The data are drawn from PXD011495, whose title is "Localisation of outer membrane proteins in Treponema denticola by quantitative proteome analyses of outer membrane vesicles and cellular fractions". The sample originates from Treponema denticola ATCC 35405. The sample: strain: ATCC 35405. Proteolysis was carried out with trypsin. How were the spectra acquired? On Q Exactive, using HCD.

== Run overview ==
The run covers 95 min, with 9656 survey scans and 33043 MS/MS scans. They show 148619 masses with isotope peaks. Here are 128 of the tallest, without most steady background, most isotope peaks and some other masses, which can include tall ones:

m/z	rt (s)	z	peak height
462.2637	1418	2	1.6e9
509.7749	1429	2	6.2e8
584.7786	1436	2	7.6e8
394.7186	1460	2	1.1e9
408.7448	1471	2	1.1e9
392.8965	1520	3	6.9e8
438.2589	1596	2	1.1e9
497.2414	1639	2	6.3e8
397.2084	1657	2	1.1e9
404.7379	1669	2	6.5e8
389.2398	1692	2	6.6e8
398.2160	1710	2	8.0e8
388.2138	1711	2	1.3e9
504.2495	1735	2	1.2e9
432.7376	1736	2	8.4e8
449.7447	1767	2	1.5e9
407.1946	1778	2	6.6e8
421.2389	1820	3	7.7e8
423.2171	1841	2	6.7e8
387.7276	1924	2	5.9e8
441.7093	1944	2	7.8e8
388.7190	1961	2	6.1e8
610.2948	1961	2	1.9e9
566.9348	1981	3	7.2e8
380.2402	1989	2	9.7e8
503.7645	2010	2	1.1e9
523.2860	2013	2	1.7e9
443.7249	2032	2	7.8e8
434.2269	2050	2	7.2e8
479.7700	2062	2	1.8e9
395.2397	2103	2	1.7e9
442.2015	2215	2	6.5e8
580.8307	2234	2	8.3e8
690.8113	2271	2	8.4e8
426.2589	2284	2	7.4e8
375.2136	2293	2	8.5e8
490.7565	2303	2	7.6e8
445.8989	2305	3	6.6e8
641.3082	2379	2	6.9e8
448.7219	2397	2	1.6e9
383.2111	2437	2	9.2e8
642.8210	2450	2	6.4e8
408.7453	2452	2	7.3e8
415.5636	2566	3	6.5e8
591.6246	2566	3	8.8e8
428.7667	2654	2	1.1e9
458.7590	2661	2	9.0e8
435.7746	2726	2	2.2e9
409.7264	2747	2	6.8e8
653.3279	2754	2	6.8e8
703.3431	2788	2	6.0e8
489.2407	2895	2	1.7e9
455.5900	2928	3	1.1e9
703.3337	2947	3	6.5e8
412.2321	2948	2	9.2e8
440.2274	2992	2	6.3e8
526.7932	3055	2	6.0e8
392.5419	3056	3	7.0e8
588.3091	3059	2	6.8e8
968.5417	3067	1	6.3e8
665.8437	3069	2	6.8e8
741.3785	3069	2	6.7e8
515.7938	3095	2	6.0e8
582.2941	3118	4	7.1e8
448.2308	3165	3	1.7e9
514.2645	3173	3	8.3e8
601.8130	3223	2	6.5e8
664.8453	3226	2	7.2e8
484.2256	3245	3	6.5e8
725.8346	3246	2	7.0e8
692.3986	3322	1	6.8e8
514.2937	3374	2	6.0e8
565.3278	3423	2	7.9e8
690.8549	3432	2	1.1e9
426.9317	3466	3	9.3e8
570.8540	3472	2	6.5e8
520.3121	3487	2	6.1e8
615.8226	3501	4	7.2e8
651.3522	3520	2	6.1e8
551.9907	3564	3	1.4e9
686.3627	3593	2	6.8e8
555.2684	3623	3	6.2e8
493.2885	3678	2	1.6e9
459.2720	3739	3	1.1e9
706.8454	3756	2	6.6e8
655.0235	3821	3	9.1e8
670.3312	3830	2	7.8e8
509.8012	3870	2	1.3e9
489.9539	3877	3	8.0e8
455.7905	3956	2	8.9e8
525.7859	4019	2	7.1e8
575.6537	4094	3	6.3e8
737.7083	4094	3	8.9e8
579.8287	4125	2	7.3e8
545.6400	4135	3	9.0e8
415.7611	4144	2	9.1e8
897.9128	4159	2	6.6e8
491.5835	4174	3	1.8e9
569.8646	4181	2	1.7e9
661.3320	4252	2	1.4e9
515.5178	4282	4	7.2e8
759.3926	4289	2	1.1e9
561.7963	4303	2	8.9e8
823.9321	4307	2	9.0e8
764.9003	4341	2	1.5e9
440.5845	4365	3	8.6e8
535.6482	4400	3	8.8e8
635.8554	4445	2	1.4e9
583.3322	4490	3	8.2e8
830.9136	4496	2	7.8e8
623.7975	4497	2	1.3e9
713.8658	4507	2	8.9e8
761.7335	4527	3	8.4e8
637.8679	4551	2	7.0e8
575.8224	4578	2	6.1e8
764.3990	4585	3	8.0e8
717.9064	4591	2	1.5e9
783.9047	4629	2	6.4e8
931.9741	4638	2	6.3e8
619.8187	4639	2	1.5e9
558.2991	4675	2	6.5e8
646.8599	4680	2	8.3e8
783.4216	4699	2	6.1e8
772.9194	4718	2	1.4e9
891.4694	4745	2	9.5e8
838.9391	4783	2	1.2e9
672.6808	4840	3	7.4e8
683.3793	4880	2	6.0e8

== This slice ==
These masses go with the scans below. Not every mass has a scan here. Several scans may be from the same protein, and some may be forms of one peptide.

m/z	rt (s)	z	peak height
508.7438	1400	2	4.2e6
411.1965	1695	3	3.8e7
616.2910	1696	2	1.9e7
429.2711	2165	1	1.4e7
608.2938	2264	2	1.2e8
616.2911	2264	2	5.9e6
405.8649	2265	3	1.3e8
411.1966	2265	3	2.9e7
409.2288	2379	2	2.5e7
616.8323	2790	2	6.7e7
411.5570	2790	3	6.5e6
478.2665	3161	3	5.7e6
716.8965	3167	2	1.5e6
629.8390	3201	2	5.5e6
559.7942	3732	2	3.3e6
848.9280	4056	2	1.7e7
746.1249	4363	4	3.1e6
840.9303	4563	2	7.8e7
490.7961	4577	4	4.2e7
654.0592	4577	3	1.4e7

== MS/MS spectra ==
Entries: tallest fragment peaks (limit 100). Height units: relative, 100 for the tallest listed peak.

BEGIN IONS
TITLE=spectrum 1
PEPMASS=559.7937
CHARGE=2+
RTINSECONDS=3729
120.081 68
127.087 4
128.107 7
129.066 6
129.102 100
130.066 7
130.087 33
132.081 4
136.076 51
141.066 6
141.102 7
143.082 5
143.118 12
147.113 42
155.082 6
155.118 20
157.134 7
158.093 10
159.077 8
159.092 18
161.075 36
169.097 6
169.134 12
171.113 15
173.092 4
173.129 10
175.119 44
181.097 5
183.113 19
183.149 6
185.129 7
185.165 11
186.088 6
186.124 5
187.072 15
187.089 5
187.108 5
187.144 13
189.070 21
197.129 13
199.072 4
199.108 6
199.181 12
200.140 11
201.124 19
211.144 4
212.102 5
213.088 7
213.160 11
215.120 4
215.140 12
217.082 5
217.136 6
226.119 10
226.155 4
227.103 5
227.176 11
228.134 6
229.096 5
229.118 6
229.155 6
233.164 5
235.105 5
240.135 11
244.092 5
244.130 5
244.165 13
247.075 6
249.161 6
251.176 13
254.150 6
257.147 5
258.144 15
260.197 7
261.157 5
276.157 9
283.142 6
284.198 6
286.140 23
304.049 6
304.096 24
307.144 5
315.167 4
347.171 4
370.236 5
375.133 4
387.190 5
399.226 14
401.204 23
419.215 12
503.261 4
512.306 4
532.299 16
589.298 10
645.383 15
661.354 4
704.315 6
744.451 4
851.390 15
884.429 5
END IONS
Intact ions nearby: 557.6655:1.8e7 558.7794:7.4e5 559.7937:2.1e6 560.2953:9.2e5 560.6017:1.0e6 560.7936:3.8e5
Rank 1: GMDAVLIE[Methyl]EK, 90%
Source protein: Acetate kinase (ackA, Q73P66)
Marked peaks: 147.113: y1; 276.157: y2; 419.215: y3; 532.299: y4; 645.383: y5; 744.451: y6; 189.070: b2; 304.096: b3; 375.133: b4; 129.102: y1-H2O; 130.087: y1-NH3; 258.144: y2-H2O; 401.204: y3-H2O; 161.075: a2; 284.198: internal AVL; 286.140: internal DAV; 370.236: internal LIE[Methyl]; 399.226: internal DAVL

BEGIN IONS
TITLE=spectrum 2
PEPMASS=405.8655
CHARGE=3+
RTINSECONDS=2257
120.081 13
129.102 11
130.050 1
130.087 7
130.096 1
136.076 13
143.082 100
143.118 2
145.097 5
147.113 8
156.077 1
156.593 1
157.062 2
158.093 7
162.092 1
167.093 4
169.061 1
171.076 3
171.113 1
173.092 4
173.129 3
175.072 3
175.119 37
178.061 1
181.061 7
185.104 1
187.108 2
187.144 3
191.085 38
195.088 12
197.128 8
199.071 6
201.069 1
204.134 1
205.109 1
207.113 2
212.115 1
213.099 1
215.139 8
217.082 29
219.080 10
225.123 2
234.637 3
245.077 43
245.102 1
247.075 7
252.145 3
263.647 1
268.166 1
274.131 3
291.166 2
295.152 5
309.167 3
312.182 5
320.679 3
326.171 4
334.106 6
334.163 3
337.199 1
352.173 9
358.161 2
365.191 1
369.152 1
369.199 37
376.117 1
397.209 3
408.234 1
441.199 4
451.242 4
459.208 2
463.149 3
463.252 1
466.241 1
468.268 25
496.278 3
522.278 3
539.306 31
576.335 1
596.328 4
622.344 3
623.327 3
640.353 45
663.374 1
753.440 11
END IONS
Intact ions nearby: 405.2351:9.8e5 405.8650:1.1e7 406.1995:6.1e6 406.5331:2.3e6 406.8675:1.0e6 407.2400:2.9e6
Rank 1: SMDEITAVGHR, 99%
Source protein: Acetate kinase (ackA, Q73P66)
Marked peaks: 175.119: y1; 312.182: y2; 156.593: y2++; 369.199: y3; 185.104: y3++; 468.268: y4; 234.637: y4++; 539.306: y5; 640.353: y6; 320.679: y6++; 753.440: y7; 219.080: b2; 334.106: b3; 463.149: b4; 158.093: y1-NH3; 295.152: y2-NH3; 352.173: y3-NH3; 451.242: y4-NH3; 522.278: y5-NH3; 622.344: y6-H2O; 623.327: y6-NH3; 201.069: b2-H2O; 191.085: a2; 143.118: internal AV-CO; 145.097: internal TA-CO; 167.093: internal GH-CO; 171.113: internal AV; 173.092: internal TA; 187.144: internal IT-CO; 195.088: internal GH; 197.128: internal IT-H2O; 215.139: internal IT; 217.082: internal DE-CO; 245.077: internal DE; 247.075: internal MD; 358.161: internal DEI; 365.191: internal AVGH; 376.117: internal MDE; 459.208: internal DEIT

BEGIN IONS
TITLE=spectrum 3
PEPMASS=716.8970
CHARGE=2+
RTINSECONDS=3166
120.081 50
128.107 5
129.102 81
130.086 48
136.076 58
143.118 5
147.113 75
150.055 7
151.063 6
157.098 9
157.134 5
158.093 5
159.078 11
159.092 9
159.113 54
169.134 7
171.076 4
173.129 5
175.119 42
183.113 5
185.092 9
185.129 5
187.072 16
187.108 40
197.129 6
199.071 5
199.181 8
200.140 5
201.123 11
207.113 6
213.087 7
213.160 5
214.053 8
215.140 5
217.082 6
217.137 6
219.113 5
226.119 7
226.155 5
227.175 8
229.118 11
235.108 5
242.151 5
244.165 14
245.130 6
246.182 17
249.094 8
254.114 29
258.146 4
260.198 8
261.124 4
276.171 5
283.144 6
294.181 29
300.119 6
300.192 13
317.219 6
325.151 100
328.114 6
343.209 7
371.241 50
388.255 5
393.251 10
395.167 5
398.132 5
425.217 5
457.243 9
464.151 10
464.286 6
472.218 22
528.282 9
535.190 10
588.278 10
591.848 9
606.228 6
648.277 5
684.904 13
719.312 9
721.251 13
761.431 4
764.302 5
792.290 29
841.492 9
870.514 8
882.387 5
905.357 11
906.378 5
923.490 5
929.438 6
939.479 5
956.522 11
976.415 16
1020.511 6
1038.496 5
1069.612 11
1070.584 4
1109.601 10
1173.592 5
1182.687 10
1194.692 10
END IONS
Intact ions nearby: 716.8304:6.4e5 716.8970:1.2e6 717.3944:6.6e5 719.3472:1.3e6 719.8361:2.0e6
Rank 1: SVLLDDRVM[Oxidation]AGIK, 99%
Source protein: Acetate kinase (ackA, Q73P66)
Marked peaks: 147.113: y1; 260.198: y2; 317.219: y3; 388.255: y4; 1020.511: y9; 187.108: b2; 300.192: b3; 1173.592: b11; 129.102: y1-H2O; 130.086: y1-NH3; 841.492: y8-CH4SO; 956.522: y9-CH4SO; 1182.687: y11-CH4SO; 1109.601: b11-CH4SO; 159.113: a2

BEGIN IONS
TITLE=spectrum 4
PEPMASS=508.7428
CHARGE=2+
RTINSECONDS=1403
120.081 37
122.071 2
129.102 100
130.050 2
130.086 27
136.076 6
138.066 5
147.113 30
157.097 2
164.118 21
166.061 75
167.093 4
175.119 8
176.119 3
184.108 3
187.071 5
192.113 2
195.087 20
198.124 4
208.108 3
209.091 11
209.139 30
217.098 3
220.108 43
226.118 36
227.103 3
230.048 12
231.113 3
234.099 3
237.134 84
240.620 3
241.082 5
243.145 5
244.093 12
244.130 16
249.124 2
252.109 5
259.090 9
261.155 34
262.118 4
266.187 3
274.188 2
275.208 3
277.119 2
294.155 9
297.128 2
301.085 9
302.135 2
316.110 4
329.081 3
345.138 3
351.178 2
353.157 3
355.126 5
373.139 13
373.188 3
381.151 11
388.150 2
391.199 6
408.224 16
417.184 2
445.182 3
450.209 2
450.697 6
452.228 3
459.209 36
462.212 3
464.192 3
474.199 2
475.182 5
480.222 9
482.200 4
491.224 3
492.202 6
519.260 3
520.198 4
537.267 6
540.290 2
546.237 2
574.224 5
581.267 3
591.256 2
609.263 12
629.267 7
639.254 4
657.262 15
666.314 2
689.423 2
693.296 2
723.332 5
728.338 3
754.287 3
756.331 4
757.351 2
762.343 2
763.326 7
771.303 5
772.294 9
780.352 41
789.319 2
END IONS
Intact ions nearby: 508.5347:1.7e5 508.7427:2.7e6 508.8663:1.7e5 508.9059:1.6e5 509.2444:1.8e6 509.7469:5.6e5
Rank 1: VHGGEEFNK, 99%
Source protein: Acetate kinase (ackA, Q73P66)
Marked peaks: 147.113: y1; 261.155: y2; 408.224: y3; 537.267: y4; 666.314: y5; 723.332: y6; 780.352: y7; 459.209: y8++; 237.134: b2; 294.155: b3; 351.178: b4; 480.222: b5; 609.263: b6; 756.331: b7; 129.102: y1-H2O; 130.086: y1-NH3; 243.145: y2-H2O; 244.130: y2-NH3; 391.199: y3-NH3; 519.260: y4-H2O; 762.343: y7-H2O; 763.326: y7-NH3; 450.209: y8-H2O++; 450.697: y8-NH3++; 462.212: b5-H2O; 591.256: b6-H2O; 209.139: a2; 452.228: a5; 581.267: a6; 728.338: a7; 167.093: internal HG-CO; 187.071: internal GE; 195.087: internal HG; 244.093: internal GGE; 249.124: internal EF-CO; 252.109: internal HGG; 262.118: internal FN; 277.119: internal EF; 381.151: internal HGGE; 120.081: imm. F

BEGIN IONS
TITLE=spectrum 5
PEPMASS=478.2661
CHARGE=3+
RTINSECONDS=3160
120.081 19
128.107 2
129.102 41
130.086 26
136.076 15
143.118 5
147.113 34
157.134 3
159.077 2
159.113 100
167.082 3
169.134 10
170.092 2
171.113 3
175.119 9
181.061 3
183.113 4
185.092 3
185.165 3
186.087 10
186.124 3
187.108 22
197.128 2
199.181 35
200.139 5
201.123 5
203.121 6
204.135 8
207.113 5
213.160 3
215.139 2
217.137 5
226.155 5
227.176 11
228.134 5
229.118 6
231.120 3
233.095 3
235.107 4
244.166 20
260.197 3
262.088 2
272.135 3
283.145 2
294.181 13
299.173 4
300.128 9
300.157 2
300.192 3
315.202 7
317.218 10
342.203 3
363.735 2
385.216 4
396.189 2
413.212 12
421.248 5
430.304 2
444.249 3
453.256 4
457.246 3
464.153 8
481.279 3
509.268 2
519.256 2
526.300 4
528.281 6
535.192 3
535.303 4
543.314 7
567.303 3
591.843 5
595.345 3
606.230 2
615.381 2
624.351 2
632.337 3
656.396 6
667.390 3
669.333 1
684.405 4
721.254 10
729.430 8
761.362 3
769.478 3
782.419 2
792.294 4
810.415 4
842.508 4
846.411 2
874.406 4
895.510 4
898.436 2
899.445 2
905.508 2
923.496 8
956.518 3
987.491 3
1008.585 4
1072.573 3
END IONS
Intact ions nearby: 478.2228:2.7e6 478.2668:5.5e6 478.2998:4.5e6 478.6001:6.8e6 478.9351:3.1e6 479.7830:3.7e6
Same neutral mass as scan 3, in a different charge state and at about the same time. Shared peaks include scan 3's b2, b3, y1, y2 and y3.
Rank 1: SVLLDDRVM[Oxidation]AGIK, 98%
Source protein: Acetate kinase (ackA, Q73P66)
Marked peaks: 147.113: y1; 260.197: y2; 317.218: y3; 159.113: y3++; 567.303: y10++; 187.108: b2; 300.192: b3; 129.102: y1-H2O; 130.086: y1-NH3; 956.518: y9-CH4SO; 535.303: y10-CH4SO++; 342.203: internal LLD

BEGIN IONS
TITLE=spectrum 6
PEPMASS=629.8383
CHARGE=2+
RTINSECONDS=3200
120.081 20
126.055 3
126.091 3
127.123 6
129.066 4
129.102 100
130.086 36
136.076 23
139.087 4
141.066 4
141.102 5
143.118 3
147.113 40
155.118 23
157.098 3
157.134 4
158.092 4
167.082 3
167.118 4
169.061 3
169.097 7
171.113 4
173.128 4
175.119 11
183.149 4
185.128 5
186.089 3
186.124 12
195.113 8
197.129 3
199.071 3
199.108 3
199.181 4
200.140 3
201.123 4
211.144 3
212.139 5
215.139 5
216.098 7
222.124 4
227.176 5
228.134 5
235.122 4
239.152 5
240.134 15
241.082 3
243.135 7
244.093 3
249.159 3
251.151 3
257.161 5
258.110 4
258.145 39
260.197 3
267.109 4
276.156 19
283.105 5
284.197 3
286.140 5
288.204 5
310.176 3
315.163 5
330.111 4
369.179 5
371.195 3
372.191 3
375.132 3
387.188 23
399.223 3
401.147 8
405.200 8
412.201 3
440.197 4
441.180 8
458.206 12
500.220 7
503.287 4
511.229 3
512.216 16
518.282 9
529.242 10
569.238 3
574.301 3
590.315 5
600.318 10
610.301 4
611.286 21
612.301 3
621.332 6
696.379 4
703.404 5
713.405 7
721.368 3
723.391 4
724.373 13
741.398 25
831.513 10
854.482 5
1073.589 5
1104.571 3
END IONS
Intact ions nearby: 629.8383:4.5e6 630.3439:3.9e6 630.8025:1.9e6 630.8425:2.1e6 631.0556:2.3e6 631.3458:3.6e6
Rank 1: [Delta:H(2)C(2)]-KGMDAVLIEEK, 90%
Source protein: Acetate kinase (ackA, Q73P66)
Marked peaks: 147.113: y1; 276.156: y2; 405.200: y3; 518.282: y4; 1104.571: y10; 155.118: b1; 212.139: b2; 458.206: b4; 529.242: b5; 741.398: b7; 854.482: b8; 129.102: y1-H2O; 130.086: y1-NH3; 258.145: y2-H2O; 387.188: y3-H2O; 713.405: y6-NH3; 195.113: b2-NH3; 440.197: b4-H2O; 441.180: b4-NH3; 511.229: b5-H2O; 512.216: b5-NH3; 610.301: b6-H2O; 611.286: b6-NH3; 723.391: b7-H2O; 724.373: b7-NH3; 127.123: a1; 621.332: precursor-NH3++; 143.118: internal AV-CO; 171.113: internal AV; 199.181: internal LI-CO; 215.139: internal IE-CO; 227.176: internal LI; 243.135: internal IE; 284.197: internal AVL; 286.140: internal DAV; 375.132: internal GMDA; 399.223: internal DAVL

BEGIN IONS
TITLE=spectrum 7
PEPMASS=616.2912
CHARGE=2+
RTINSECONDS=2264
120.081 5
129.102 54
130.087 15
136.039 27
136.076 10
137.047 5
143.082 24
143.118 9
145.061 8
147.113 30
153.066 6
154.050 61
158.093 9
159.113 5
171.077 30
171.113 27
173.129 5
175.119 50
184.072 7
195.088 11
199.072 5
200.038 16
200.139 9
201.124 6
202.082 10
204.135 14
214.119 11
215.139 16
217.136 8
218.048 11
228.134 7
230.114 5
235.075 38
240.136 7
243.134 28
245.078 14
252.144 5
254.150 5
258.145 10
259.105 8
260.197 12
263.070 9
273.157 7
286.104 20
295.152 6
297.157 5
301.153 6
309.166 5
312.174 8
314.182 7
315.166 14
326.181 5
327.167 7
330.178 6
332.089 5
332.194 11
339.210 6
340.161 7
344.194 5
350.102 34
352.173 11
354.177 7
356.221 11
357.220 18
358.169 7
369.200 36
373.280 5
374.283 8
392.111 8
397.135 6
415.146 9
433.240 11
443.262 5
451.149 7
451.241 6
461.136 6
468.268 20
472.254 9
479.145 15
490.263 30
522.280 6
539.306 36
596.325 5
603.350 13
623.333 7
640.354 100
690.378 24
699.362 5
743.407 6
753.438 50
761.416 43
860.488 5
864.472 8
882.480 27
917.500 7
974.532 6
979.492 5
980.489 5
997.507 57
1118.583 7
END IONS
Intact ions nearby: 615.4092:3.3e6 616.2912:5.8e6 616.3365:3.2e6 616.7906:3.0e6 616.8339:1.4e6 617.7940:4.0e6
Against scan 2, the neutral mass is about 15.99 Da heavier. Shared peaks include scan 2's y1, y3, y4, y5, y6 and y7. Shifted by that mass: that scan's b2 to 235.075, b3 to 350.102, b4 to 479.145.
Rank 1: SM[Oxidation]DEITAVGHR, 99%
Source protein: Acetate kinase (ackA, Q73P66)
Marked peaks: 175.119: y1; 369.200: y3; 468.268: y4; 539.306: y5; 640.354: y6; 753.438: y7; 882.480: y8; 997.507: y9; 235.075: b2; 350.102: b3; 479.145: b4; 158.093: y1-NH3; 295.152: y2-NH3; 352.173: y3-NH3; 451.241: y4-NH3; 522.280: y5-NH3; 623.333: y6-NH3; 864.472: y8-H2O; 979.492: y9-H2O; 980.489: y9-NH3; 171.077: b2-CH4SO; 286.104: b3-CH4SO; 332.089: b3-H2O; 415.146: b4-CH4SO; 461.136: b4-H2O; 451.149: a4; 228.134: internal AVG; 392.111: internal M[Oxidation]DE
Probably co-isolated: LGSGGVASIGTQGK, charge 2, m/z 616.34; its peaks: 147.113: y1; 171.113: b2; 204.135: y2; 258.145: b3; 315.166: b4; 332.194: y3; 433.240: y4; 490.263: y5; 603.350: y6; 690.378: y7; 761.416: y8; 860.488: y9; 917.500: y10; 974.532: y11; 1118.583: y13

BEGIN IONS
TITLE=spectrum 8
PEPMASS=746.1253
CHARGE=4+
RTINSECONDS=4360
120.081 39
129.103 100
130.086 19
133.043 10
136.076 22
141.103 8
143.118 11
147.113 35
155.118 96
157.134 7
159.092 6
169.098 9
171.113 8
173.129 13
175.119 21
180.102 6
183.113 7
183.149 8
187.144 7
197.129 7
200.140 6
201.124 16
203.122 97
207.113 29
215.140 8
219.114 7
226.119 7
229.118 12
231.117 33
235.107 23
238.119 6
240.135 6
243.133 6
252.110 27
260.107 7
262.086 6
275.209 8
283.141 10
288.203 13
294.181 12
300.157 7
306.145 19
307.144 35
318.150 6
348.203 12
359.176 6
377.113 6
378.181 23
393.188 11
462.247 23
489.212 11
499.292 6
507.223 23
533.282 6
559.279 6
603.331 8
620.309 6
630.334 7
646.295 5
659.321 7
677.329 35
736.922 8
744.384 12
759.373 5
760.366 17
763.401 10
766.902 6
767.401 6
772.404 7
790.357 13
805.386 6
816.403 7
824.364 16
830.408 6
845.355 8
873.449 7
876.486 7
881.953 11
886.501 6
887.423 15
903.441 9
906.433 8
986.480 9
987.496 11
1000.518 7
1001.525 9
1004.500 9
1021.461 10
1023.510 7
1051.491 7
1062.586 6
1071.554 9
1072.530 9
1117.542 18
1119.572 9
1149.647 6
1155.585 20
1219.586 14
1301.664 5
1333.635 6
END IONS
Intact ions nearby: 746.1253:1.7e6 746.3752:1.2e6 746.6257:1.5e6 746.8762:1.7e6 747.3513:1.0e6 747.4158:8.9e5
Rank 1: VMAGIKEC[Carbamidomethyl]IDLAPLHNPANIM[Oxidation]GIEAC[Carbamidomethyl]K, 99%
Source protein: Acetate kinase (ackA, Q73P66)
Marked peaks: 147.113: y1; 307.144: y2; 378.181: y3; 507.223: y4; 620.309: y5; 677.329: y6; 824.364: y7; 1051.491: y9; 1219.586: y11; 1333.635: y12; 231.117: b2; 359.176: b4; 1117.542: b10; 559.279: b10++; 1301.664: b12; 881.953: b16++; 129.103: y1-H2O; 130.086: y1-NH3; 489.212: y4-H2O; 659.321: y6-H2O; 760.366: y7-CH4SO; 987.496: y9-CH4SO; 1155.585: y11-CH4SO; 873.449: b16-NH3++; 203.122: a2; 260.107: internal MAG; 283.141: internal NPA; 300.157: internal DLA; 318.150: internal IM[Oxidation]G; 348.203: internal PLH; 462.247: internal PLHN; 630.334: internal PLHNPA; 133.043: imm. C(cam)

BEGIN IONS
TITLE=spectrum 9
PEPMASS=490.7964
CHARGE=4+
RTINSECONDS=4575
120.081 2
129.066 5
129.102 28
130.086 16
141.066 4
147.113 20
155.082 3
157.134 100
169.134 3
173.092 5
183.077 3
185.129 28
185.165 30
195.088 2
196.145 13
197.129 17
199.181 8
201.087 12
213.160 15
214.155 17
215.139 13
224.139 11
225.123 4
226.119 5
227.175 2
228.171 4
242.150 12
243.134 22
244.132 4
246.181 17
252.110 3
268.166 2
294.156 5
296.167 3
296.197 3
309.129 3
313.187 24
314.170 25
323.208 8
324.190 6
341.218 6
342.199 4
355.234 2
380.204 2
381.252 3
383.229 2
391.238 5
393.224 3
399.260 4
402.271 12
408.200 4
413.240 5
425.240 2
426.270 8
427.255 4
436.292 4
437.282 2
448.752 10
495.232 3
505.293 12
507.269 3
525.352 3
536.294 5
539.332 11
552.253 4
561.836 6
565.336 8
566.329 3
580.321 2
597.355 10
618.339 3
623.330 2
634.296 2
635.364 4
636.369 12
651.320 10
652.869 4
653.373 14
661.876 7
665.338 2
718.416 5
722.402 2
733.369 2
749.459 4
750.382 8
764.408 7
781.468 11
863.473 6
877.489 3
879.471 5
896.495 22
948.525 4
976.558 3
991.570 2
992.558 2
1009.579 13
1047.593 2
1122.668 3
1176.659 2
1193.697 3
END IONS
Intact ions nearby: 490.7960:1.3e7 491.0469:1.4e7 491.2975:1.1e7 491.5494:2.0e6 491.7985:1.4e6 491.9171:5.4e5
Rank 1: AIQLVLEALIDKNHGVVK, 99%
Source protein: Acetate kinase (ackA, Q73P66)
Marked peaks: 147.113: y1; 246.181: y2; 402.271: y4; 539.332: y5; 653.373: y6; 781.468: y7; 391.238: y7++; 896.495: y8; 448.752: y8++; 1009.579: y9; 505.293: y9++; 1122.668: y10; 561.836: y10++; 1193.697: y11; 597.355: y11++; 661.876: y12++; 718.416: y13++; 185.129: b2; 313.187: b3; 426.270: b4; 129.102: y1-H2O; 130.086: y1-NH3; 228.171: y2-H2O; 879.471: y8-NH3; 991.570: y9-H2O; 992.558: y9-NH3; 652.869: y12-H2O++; 749.459: b7-H2O; 157.134: a2; 173.092: internal EA-CO; 183.077: internal EA-H2O; 185.165: internal LV-CO; 195.088: internal HG; 199.181: internal LI-CO; 201.087: internal EA; 213.160: internal LV; 214.155: internal IQ-CO; 215.139: internal LE-CO; 225.123: internal LE-H2O; 227.175: internal LI; 242.150: internal IQ; 243.134: internal LE; 244.132: internal DK; 252.110: internal NH; 294.156: internal HGV; 309.129: internal NHG; 314.170: internal LEA; 341.218: internal QLV; 355.234: internal IQL; 380.204: internal KNH; 393.224: internal HGVV; 408.200: internal NHGV; 413.240: internal VLEA; 427.255: internal LEAL; 495.232: internal DKNH

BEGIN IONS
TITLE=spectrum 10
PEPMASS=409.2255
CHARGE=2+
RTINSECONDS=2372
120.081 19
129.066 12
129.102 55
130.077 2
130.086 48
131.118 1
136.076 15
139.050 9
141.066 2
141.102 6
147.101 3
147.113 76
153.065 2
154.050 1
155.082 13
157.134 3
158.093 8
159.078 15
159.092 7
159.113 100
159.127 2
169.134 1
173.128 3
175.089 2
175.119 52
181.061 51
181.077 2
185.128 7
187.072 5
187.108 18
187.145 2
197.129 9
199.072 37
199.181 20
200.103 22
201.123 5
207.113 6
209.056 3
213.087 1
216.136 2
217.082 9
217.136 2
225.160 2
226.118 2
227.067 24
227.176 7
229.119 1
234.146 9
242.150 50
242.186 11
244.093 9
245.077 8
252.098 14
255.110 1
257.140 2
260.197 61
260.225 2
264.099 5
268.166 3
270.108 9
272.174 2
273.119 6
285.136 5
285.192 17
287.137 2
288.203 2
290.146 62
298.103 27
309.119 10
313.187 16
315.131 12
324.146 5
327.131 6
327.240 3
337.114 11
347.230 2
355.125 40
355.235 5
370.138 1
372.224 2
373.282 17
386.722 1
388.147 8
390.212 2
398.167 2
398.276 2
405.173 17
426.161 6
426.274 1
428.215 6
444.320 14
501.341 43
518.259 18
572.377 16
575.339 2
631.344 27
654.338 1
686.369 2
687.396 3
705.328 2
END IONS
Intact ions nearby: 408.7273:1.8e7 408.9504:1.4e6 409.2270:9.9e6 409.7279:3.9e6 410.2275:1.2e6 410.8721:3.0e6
Rank 1: EDAGALLK isolated at M+1, 85% or something unlisted, 15%
Source protein: Small ribosomal subunit protein uS3 (rpsC, Q73PM6)
Marked peaks: 147.113: y1; 260.197: y2; 373.282: y3; 444.320: y4; 501.341: y5; 572.377: y6; 245.077: b2; 129.102: y1-H2O; 130.086: y1-NH3; 242.186: y2-H2O; 227.067: b2-H2O; 298.103: b3-H2O; 355.125: b4-H2O; 426.161: b5-H2O; 217.082: a2; 200.103: internal AGA; 242.150: internal GAL; 244.093: internal DAG; 313.187: internal AGAL; 315.131: internal DAGA; 355.235: internal GALL

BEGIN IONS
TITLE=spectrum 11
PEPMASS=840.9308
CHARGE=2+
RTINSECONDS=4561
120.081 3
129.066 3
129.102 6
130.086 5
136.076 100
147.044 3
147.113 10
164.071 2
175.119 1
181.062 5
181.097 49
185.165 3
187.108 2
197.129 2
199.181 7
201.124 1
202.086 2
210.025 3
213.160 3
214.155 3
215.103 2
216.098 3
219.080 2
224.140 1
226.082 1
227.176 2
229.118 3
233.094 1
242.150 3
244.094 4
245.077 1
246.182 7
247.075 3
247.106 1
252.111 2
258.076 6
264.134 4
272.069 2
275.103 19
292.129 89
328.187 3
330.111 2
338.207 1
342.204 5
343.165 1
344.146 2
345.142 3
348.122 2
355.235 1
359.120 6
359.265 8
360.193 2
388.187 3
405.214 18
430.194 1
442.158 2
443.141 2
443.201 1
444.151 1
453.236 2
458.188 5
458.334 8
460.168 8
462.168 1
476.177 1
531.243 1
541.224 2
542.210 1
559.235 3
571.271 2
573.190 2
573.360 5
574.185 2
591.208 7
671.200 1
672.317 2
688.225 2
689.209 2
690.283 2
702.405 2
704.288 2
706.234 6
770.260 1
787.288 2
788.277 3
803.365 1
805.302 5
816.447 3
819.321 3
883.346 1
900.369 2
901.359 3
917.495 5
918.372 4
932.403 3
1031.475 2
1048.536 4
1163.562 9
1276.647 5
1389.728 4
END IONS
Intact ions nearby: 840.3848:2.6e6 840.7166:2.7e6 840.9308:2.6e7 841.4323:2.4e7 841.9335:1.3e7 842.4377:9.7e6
Rank 1: YQLIDMTNEDVLVK, 99%
Source protein: Acetate kinase (ackA, Q73P66)
Marked peaks: 147.113: y1; 246.182: y2; 359.265: y3; 458.334: y4; 573.360: y5; 702.405: y6; 816.447: y7; 917.495: y8; 1048.536: y9; 1163.562: y10; 1276.647: y11; 1389.728: y12; 292.129: b2; 405.214: b3; 129.102: y1-H2O; 130.086: y1-NH3; 275.103: b2-NH3; 388.187: b3-NH3; 264.134: a2; 185.165: internal VL-CO; 187.108: internal DV-CO; 199.181: internal LI-CO; 201.124: internal ID-CO; 213.160: internal VL; 214.155: internal QL-CO; 215.103: internal DV; 216.098: internal TN; 219.080: internal DM-CO; 226.082: internal NE-H2O; 227.176: internal LI; 229.118: internal ID; 233.094: internal MT; 242.150: internal QL; 244.094: internal NE; 245.077: internal ED; 247.075: internal DM; 328.187: internal DVL; 330.111: internal DMT-H2O; 342.204: internal LID; 344.146: internal EDV; 345.142: internal TNE; 348.122: internal DMT; 355.235: internal QLI; 359.120: internal NED; 458.188: internal NEDV; 460.168: internal TNED; 462.168: internal DMTN; 136.076: imm. Y

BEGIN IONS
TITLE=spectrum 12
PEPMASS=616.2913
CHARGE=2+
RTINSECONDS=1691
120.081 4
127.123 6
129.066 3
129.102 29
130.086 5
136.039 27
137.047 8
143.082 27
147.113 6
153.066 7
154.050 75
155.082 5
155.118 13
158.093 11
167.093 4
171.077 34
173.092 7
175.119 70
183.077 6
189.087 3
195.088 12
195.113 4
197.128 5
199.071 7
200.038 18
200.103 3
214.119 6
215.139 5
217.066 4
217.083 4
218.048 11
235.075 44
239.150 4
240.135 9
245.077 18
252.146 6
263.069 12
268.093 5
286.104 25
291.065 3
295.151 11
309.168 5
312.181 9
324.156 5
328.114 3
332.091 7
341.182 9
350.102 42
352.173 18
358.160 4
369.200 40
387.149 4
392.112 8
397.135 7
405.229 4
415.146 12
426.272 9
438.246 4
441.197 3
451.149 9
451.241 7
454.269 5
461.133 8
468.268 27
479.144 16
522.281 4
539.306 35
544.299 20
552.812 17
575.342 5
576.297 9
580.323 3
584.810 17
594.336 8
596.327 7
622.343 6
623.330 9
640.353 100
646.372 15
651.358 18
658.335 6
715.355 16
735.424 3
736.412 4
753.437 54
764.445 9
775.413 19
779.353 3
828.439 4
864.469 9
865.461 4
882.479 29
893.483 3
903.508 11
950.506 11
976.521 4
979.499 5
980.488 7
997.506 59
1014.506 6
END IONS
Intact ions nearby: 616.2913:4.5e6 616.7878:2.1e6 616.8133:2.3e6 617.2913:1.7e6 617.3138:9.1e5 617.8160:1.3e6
The same precursor as scan 7, but 10 min earlier. Shared peaks include scan 7's y1, y3, y4, y5, y6, y7, y8 and y9.
Rank 1: SM[Oxidation]DEITAVGHR, 99%
Source protein: Acetate kinase (ackA, Q73P66)
Marked peaks: 175.119: y1; 312.181: y2; 369.200: y3; 468.268: y4; 539.306: y5; 640.353: y6; 753.437: y7; 882.479: y8; 997.506: y9; 235.075: b2; 350.102: b3; 479.144: b4; 158.093: y1-NH3; 295.151: y2-NH3; 352.173: y3-NH3; 451.241: y4-NH3; 522.281: y5-NH3; 622.343: y6-H2O; 623.330: y6-NH3; 735.424: y7-H2O; 736.412: y7-NH3; 864.469: y8-H2O; 865.461: y8-NH3; 979.499: y9-H2O; 980.488: y9-NH3; 171.077: b2-CH4SO; 217.066: b2-H2O; 286.104: b3-CH4SO; 332.091: b3-H2O; 415.146: b4-CH4SO; 461.133: b4-H2O; 451.149: a4; 155.082: internal TA-H2O; 167.093: internal GH-CO; 173.092: internal TA; 195.088: internal GH; 197.128: internal IT-H2O; 215.139: internal IT; 217.083: internal DE-CO; 245.077: internal DE; 263.069: internal M[Oxidation]D; 358.160: internal DEI; 392.112: internal M[Oxidation]DE

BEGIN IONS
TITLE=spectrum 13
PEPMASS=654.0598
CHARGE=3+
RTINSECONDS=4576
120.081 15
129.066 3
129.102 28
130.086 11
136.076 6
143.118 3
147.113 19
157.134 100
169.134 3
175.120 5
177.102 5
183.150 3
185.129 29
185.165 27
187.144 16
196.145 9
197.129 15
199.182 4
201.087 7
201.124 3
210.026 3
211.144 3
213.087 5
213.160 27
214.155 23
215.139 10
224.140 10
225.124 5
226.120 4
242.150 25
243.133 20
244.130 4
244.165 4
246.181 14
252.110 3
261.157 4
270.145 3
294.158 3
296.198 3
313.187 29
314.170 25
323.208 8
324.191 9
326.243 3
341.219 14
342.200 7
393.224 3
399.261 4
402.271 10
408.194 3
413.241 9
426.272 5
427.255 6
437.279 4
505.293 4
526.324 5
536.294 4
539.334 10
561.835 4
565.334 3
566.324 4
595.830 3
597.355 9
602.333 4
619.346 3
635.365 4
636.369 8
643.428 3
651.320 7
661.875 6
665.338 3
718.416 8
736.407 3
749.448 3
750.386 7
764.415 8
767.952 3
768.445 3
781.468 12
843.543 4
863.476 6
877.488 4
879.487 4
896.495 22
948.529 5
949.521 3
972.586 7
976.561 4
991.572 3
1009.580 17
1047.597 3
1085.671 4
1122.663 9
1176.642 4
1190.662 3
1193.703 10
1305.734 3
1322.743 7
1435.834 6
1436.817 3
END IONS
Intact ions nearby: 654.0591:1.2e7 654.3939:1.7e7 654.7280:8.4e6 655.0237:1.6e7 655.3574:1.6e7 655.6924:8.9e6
Same neutral mass as scan 9, in a different charge state and at about the same time. The peaks in common include that scan's y9, y9++, y10, y10++, y11, y11++, y12++ and y13++.
Rank 1: AIQLVLEALIDKNHGVVK, 99%
Source protein: Acetate kinase (ackA, Q73P66)
Marked peaks: 147.113: y1; 246.181: y2; 402.271: y4; 539.334: y5; 781.468: y7; 896.495: y8; 1009.580: y9; 505.293: y9++; 1122.663: y10; 561.835: y10++; 1193.703: y11; 597.355: y11++; 1322.743: y12; 661.875: y12++; 1435.834: y13; 718.416: y13++; 767.952: y14++; 185.129: b2; 313.187: b3; 426.272: b4; 129.102: y1-H2O; 130.086: y1-NH3; 991.572: y9-H2O; 157.134: a2; 294.158: internal HGV; 314.170: internal LEA; 324.191: internal VLE-H2O; 326.243: internal LVL; 341.219: internal QLV; 342.200: internal VLE; 393.224: internal HGVV; 413.241: internal VLEA; 427.255: internal LEAL
Probably co-isolated: TIQTSDTMLETVLNLKR, charge 3, m/z 655.02; its peaks: 175.120: y1; 215.139: b2; 643.428: y5; 843.543: y7; 972.586: y8; 1085.671: y9

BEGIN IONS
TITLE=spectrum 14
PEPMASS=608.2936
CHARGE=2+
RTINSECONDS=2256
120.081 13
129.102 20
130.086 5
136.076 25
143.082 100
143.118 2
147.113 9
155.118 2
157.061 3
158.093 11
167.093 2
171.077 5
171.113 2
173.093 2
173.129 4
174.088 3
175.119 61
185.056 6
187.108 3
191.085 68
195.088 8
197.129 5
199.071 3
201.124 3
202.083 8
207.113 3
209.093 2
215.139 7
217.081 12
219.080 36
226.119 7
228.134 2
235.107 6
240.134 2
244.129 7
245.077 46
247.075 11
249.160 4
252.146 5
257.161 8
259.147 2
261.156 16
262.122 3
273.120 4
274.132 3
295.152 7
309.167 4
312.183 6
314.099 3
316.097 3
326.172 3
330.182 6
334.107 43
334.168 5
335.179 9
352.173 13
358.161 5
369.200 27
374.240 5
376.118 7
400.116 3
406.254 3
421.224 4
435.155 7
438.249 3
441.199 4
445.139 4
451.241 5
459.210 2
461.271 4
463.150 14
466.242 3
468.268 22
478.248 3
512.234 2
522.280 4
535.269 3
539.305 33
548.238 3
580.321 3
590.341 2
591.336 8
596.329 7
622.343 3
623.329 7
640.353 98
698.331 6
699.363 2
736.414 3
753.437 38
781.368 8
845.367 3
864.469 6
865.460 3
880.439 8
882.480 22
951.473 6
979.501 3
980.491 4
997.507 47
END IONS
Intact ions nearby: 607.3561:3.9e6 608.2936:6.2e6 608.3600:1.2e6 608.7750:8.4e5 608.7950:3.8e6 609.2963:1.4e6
The same neutral mass as scan 2, in a different charge state and at about the same time. Shared peaks include scan 2's b3, b4, y1, y3, y4, y5, y6 and y7.
Rank 1: SMDEITAVGHR, 99%
Source protein: Acetate kinase (ackA, Q73P66)
Marked peaks: 175.119: y1; 369.200: y3; 468.268: y4; 539.305: y5; 640.353: y6; 753.437: y7; 882.480: y8; 997.507: y9; 219.080: b2; 334.107: b3; 463.150: b4; 158.093: y1-NH3; 295.152: y2-NH3; 352.173: y3-NH3; 451.241: y4-NH3; 522.280: y5-NH3; 622.343: y6-H2O; 623.329: y6-NH3; 736.414: y7-NH3; 864.469: y8-H2O; 865.460: y8-NH3; 979.501: y9-H2O; 316.097: b3-H2O; 445.139: b4-H2O; 512.234: b10-H2O++; 191.085: a2; 435.155: a4; 143.118: internal AV-CO; 167.093: internal GH-CO; 171.113: internal AV; 173.093: internal TA; 195.088: internal GH; 197.129: internal IT-H2O; 215.139: internal IT; 217.081: internal DE-CO; 228.134: internal AVG; 245.077: internal DE; 247.075: internal MD; 358.161: internal DEI; 376.118: internal MDE; 459.210: internal DEIT

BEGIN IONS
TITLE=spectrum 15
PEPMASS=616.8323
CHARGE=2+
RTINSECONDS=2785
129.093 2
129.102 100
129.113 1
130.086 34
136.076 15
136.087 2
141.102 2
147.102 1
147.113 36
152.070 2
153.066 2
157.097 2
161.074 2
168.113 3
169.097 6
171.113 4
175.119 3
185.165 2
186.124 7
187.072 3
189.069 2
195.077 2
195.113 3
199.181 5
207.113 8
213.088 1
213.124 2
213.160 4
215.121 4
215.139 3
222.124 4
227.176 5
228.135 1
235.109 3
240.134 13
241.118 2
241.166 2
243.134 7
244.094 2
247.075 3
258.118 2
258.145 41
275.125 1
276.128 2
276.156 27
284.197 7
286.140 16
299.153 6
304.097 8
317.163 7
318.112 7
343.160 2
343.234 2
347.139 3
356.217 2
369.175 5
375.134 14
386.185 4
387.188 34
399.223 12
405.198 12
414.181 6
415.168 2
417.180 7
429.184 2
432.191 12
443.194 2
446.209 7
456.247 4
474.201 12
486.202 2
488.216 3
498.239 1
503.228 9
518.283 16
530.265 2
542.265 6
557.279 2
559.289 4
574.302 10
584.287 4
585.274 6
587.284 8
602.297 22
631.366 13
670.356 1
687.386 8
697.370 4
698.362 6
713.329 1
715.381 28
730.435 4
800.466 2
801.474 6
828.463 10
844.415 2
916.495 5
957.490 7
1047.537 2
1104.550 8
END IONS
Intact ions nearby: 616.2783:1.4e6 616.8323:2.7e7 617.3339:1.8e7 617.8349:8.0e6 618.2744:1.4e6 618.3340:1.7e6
Against scan 6, this peptide measures about 26.01 Da lighter. Shared peaks include that scan's y1, y2, y3 and y4. Shifted by that mass: that scan's b2 to 186.124, b4 to 432.191, b5 to 503.228, b7 to 715.381, b8 to 828.463.
Rank 1: KGMDAVLIEEK, 99%
Source protein: Acetate kinase (ackA, Q73P66)
Marked peaks: 147.113: y1; 276.156: y2; 405.198: y3; 518.283: y4; 631.366: y5; 730.435: y6; 801.474: y7; 916.495: y8; 1047.537: y9; 186.124: b2; 317.163: b3; 432.191: b4; 503.228: b5; 602.297: b6; 715.381: b7; 828.463: b8; 129.102: y1-H2O; 130.086: y1-NH3; 258.145: y2-H2O; 387.188: y3-H2O; 168.113: b2-H2O; 169.097: b2-NH3; 299.153: b3-H2O; 414.181: b4-H2O; 415.168: b4-NH3; 486.202: b5-NH3; 584.287: b6-H2O; 585.274: b6-NH3; 697.370: b7-H2O; 574.302: a6; 687.386: a7; 800.466: a8; 161.074: internal GM-CO; 171.113: internal AV; 185.165: internal VL-CO; 187.072: internal DA; 189.069: internal GM; 199.181: internal LI-CO; 213.160: internal VL; 215.139: internal IE-CO; 227.176: internal LI; 243.134: internal IE; 247.075: internal MD; 284.197: internal AVL; 286.140: internal DAV; 304.097: internal GMD; 318.112: internal MDA; 356.217: internal LIE; 375.134: internal GMDA; 399.223: internal DAVL; 417.180: internal MDAV

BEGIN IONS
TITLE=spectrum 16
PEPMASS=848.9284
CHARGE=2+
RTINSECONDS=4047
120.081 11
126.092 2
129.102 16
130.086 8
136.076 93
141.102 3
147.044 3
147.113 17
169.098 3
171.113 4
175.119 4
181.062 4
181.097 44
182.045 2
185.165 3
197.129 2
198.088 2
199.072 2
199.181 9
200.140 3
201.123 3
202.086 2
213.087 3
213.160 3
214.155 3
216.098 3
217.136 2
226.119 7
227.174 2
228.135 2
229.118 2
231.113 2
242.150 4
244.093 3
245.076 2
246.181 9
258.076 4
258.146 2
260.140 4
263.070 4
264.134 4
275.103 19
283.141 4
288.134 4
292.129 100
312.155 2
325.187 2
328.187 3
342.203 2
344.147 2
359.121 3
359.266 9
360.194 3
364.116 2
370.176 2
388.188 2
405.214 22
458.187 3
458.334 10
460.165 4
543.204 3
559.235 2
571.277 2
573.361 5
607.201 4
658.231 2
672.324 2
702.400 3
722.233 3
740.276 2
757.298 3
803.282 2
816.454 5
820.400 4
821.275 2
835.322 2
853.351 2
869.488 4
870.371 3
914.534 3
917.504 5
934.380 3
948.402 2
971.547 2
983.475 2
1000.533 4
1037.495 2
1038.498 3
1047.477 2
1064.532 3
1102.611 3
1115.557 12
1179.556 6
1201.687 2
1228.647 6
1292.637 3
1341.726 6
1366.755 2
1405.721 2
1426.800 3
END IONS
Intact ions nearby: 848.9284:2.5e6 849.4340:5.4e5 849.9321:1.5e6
Against scan 11, this peptide measures about 16.00 Da heavier. The peaks in common include that scan's b3, y1, y2, y3, y4, y5, y6 and y7. Moved by the same mass: that scan's y9 to 1064.532, y10 to 1179.556, y11 to 1292.637, y12 to 1405.721.
Rank 1: YQLIDM[Oxidation]TNEDVLVK, 99%
Source protein: Acetate kinase (ackA, Q73P66)
Marked peaks: 147.113: y1; 246.181: y2; 359.266: y3; 458.334: y4; 573.361: y5; 702.400: y6; 816.454: y7; 1064.532: y9; 1179.556: y10; 1292.637: y11; 1405.721: y12; 292.129: b2; 405.214: b3; 129.102: y1-H2O; 130.086: y1-NH3; 1000.533: y9-CH4SO; 1115.557: y10-CH4SO; 1228.647: y11-CH4SO; 1341.726: y12-CH4SO; 275.103: b2-NH3; 388.188: b3-NH3; 264.134: a2; 185.165: internal VL-CO; 198.088: internal TN-H2O; 199.181: internal LI-CO; 201.123: internal ID-CO; 213.160: internal VL; 214.155: internal QL-CO; 216.098: internal TN; 227.174: internal LI; 229.118: internal ID; 242.150: internal QL; 244.093: internal NE; 245.076: internal ED; 263.070: internal DM[Oxidation]; 328.187: internal DVL; 342.203: internal LID; 344.147: internal EDV; 359.121: internal NED; 364.116: internal DM[Oxidation]T; 458.187: internal NEDV; 460.165: internal TNED; 136.076: imm. Y

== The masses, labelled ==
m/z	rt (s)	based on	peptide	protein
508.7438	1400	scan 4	VHGGEEFNK	ackA
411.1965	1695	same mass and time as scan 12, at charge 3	SM[Oxidation]DEITAVGHR	ackA
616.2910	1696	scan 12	SM[Oxidation]DEITAVGHR	ackA
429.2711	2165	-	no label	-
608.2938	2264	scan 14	SMDEITAVGHR	ackA
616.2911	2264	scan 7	SM[Oxidation]DEITAVGHR	ackA
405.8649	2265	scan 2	SMDEITAVGHR	ackA
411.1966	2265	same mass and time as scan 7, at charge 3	SM[Oxidation]DEITAVGHR	ackA
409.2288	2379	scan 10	EDAGALLK isolated at M+1	rpsC
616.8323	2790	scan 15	KGMDAVLIEEK	ackA
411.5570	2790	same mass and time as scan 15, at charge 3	KGMDAVLIEEK	ackA
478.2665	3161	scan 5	SVLLDDRVM[Oxidation]AGIK	ackA
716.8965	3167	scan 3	SVLLDDRVM[Oxidation]AGIK	ackA
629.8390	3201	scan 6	[Delta:H(2)C(2)]-KGMDAVLIEEK	ackA
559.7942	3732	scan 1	GMDAVLIE[Methyl]EK	ackA
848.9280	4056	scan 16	YQLIDM[Oxidation]TNEDVLVK	ackA
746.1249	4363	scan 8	VMAGIKEC[Carbamidomethyl]IDLAPLHNPANIM[Oxidation]GIEAC[Carbamidomethyl]K	ackA
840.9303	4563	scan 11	YQLIDMTNEDVLVK	ackA
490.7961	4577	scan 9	AIQLVLEALIDKNHGVVK	ackA
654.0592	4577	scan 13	AIQLVLEALIDKNHGVVK	ackA

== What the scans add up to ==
- Scans 1, 2, 3, 4, 5, 6, 7, 8, 9, 11, 12, 13, 14, 15 and 16: 8 peptides of Acetate kinase (ackA, Q73P66). These scans cover residues 15-28, 46-56, 63-91 and 93-135 of its 397 residues.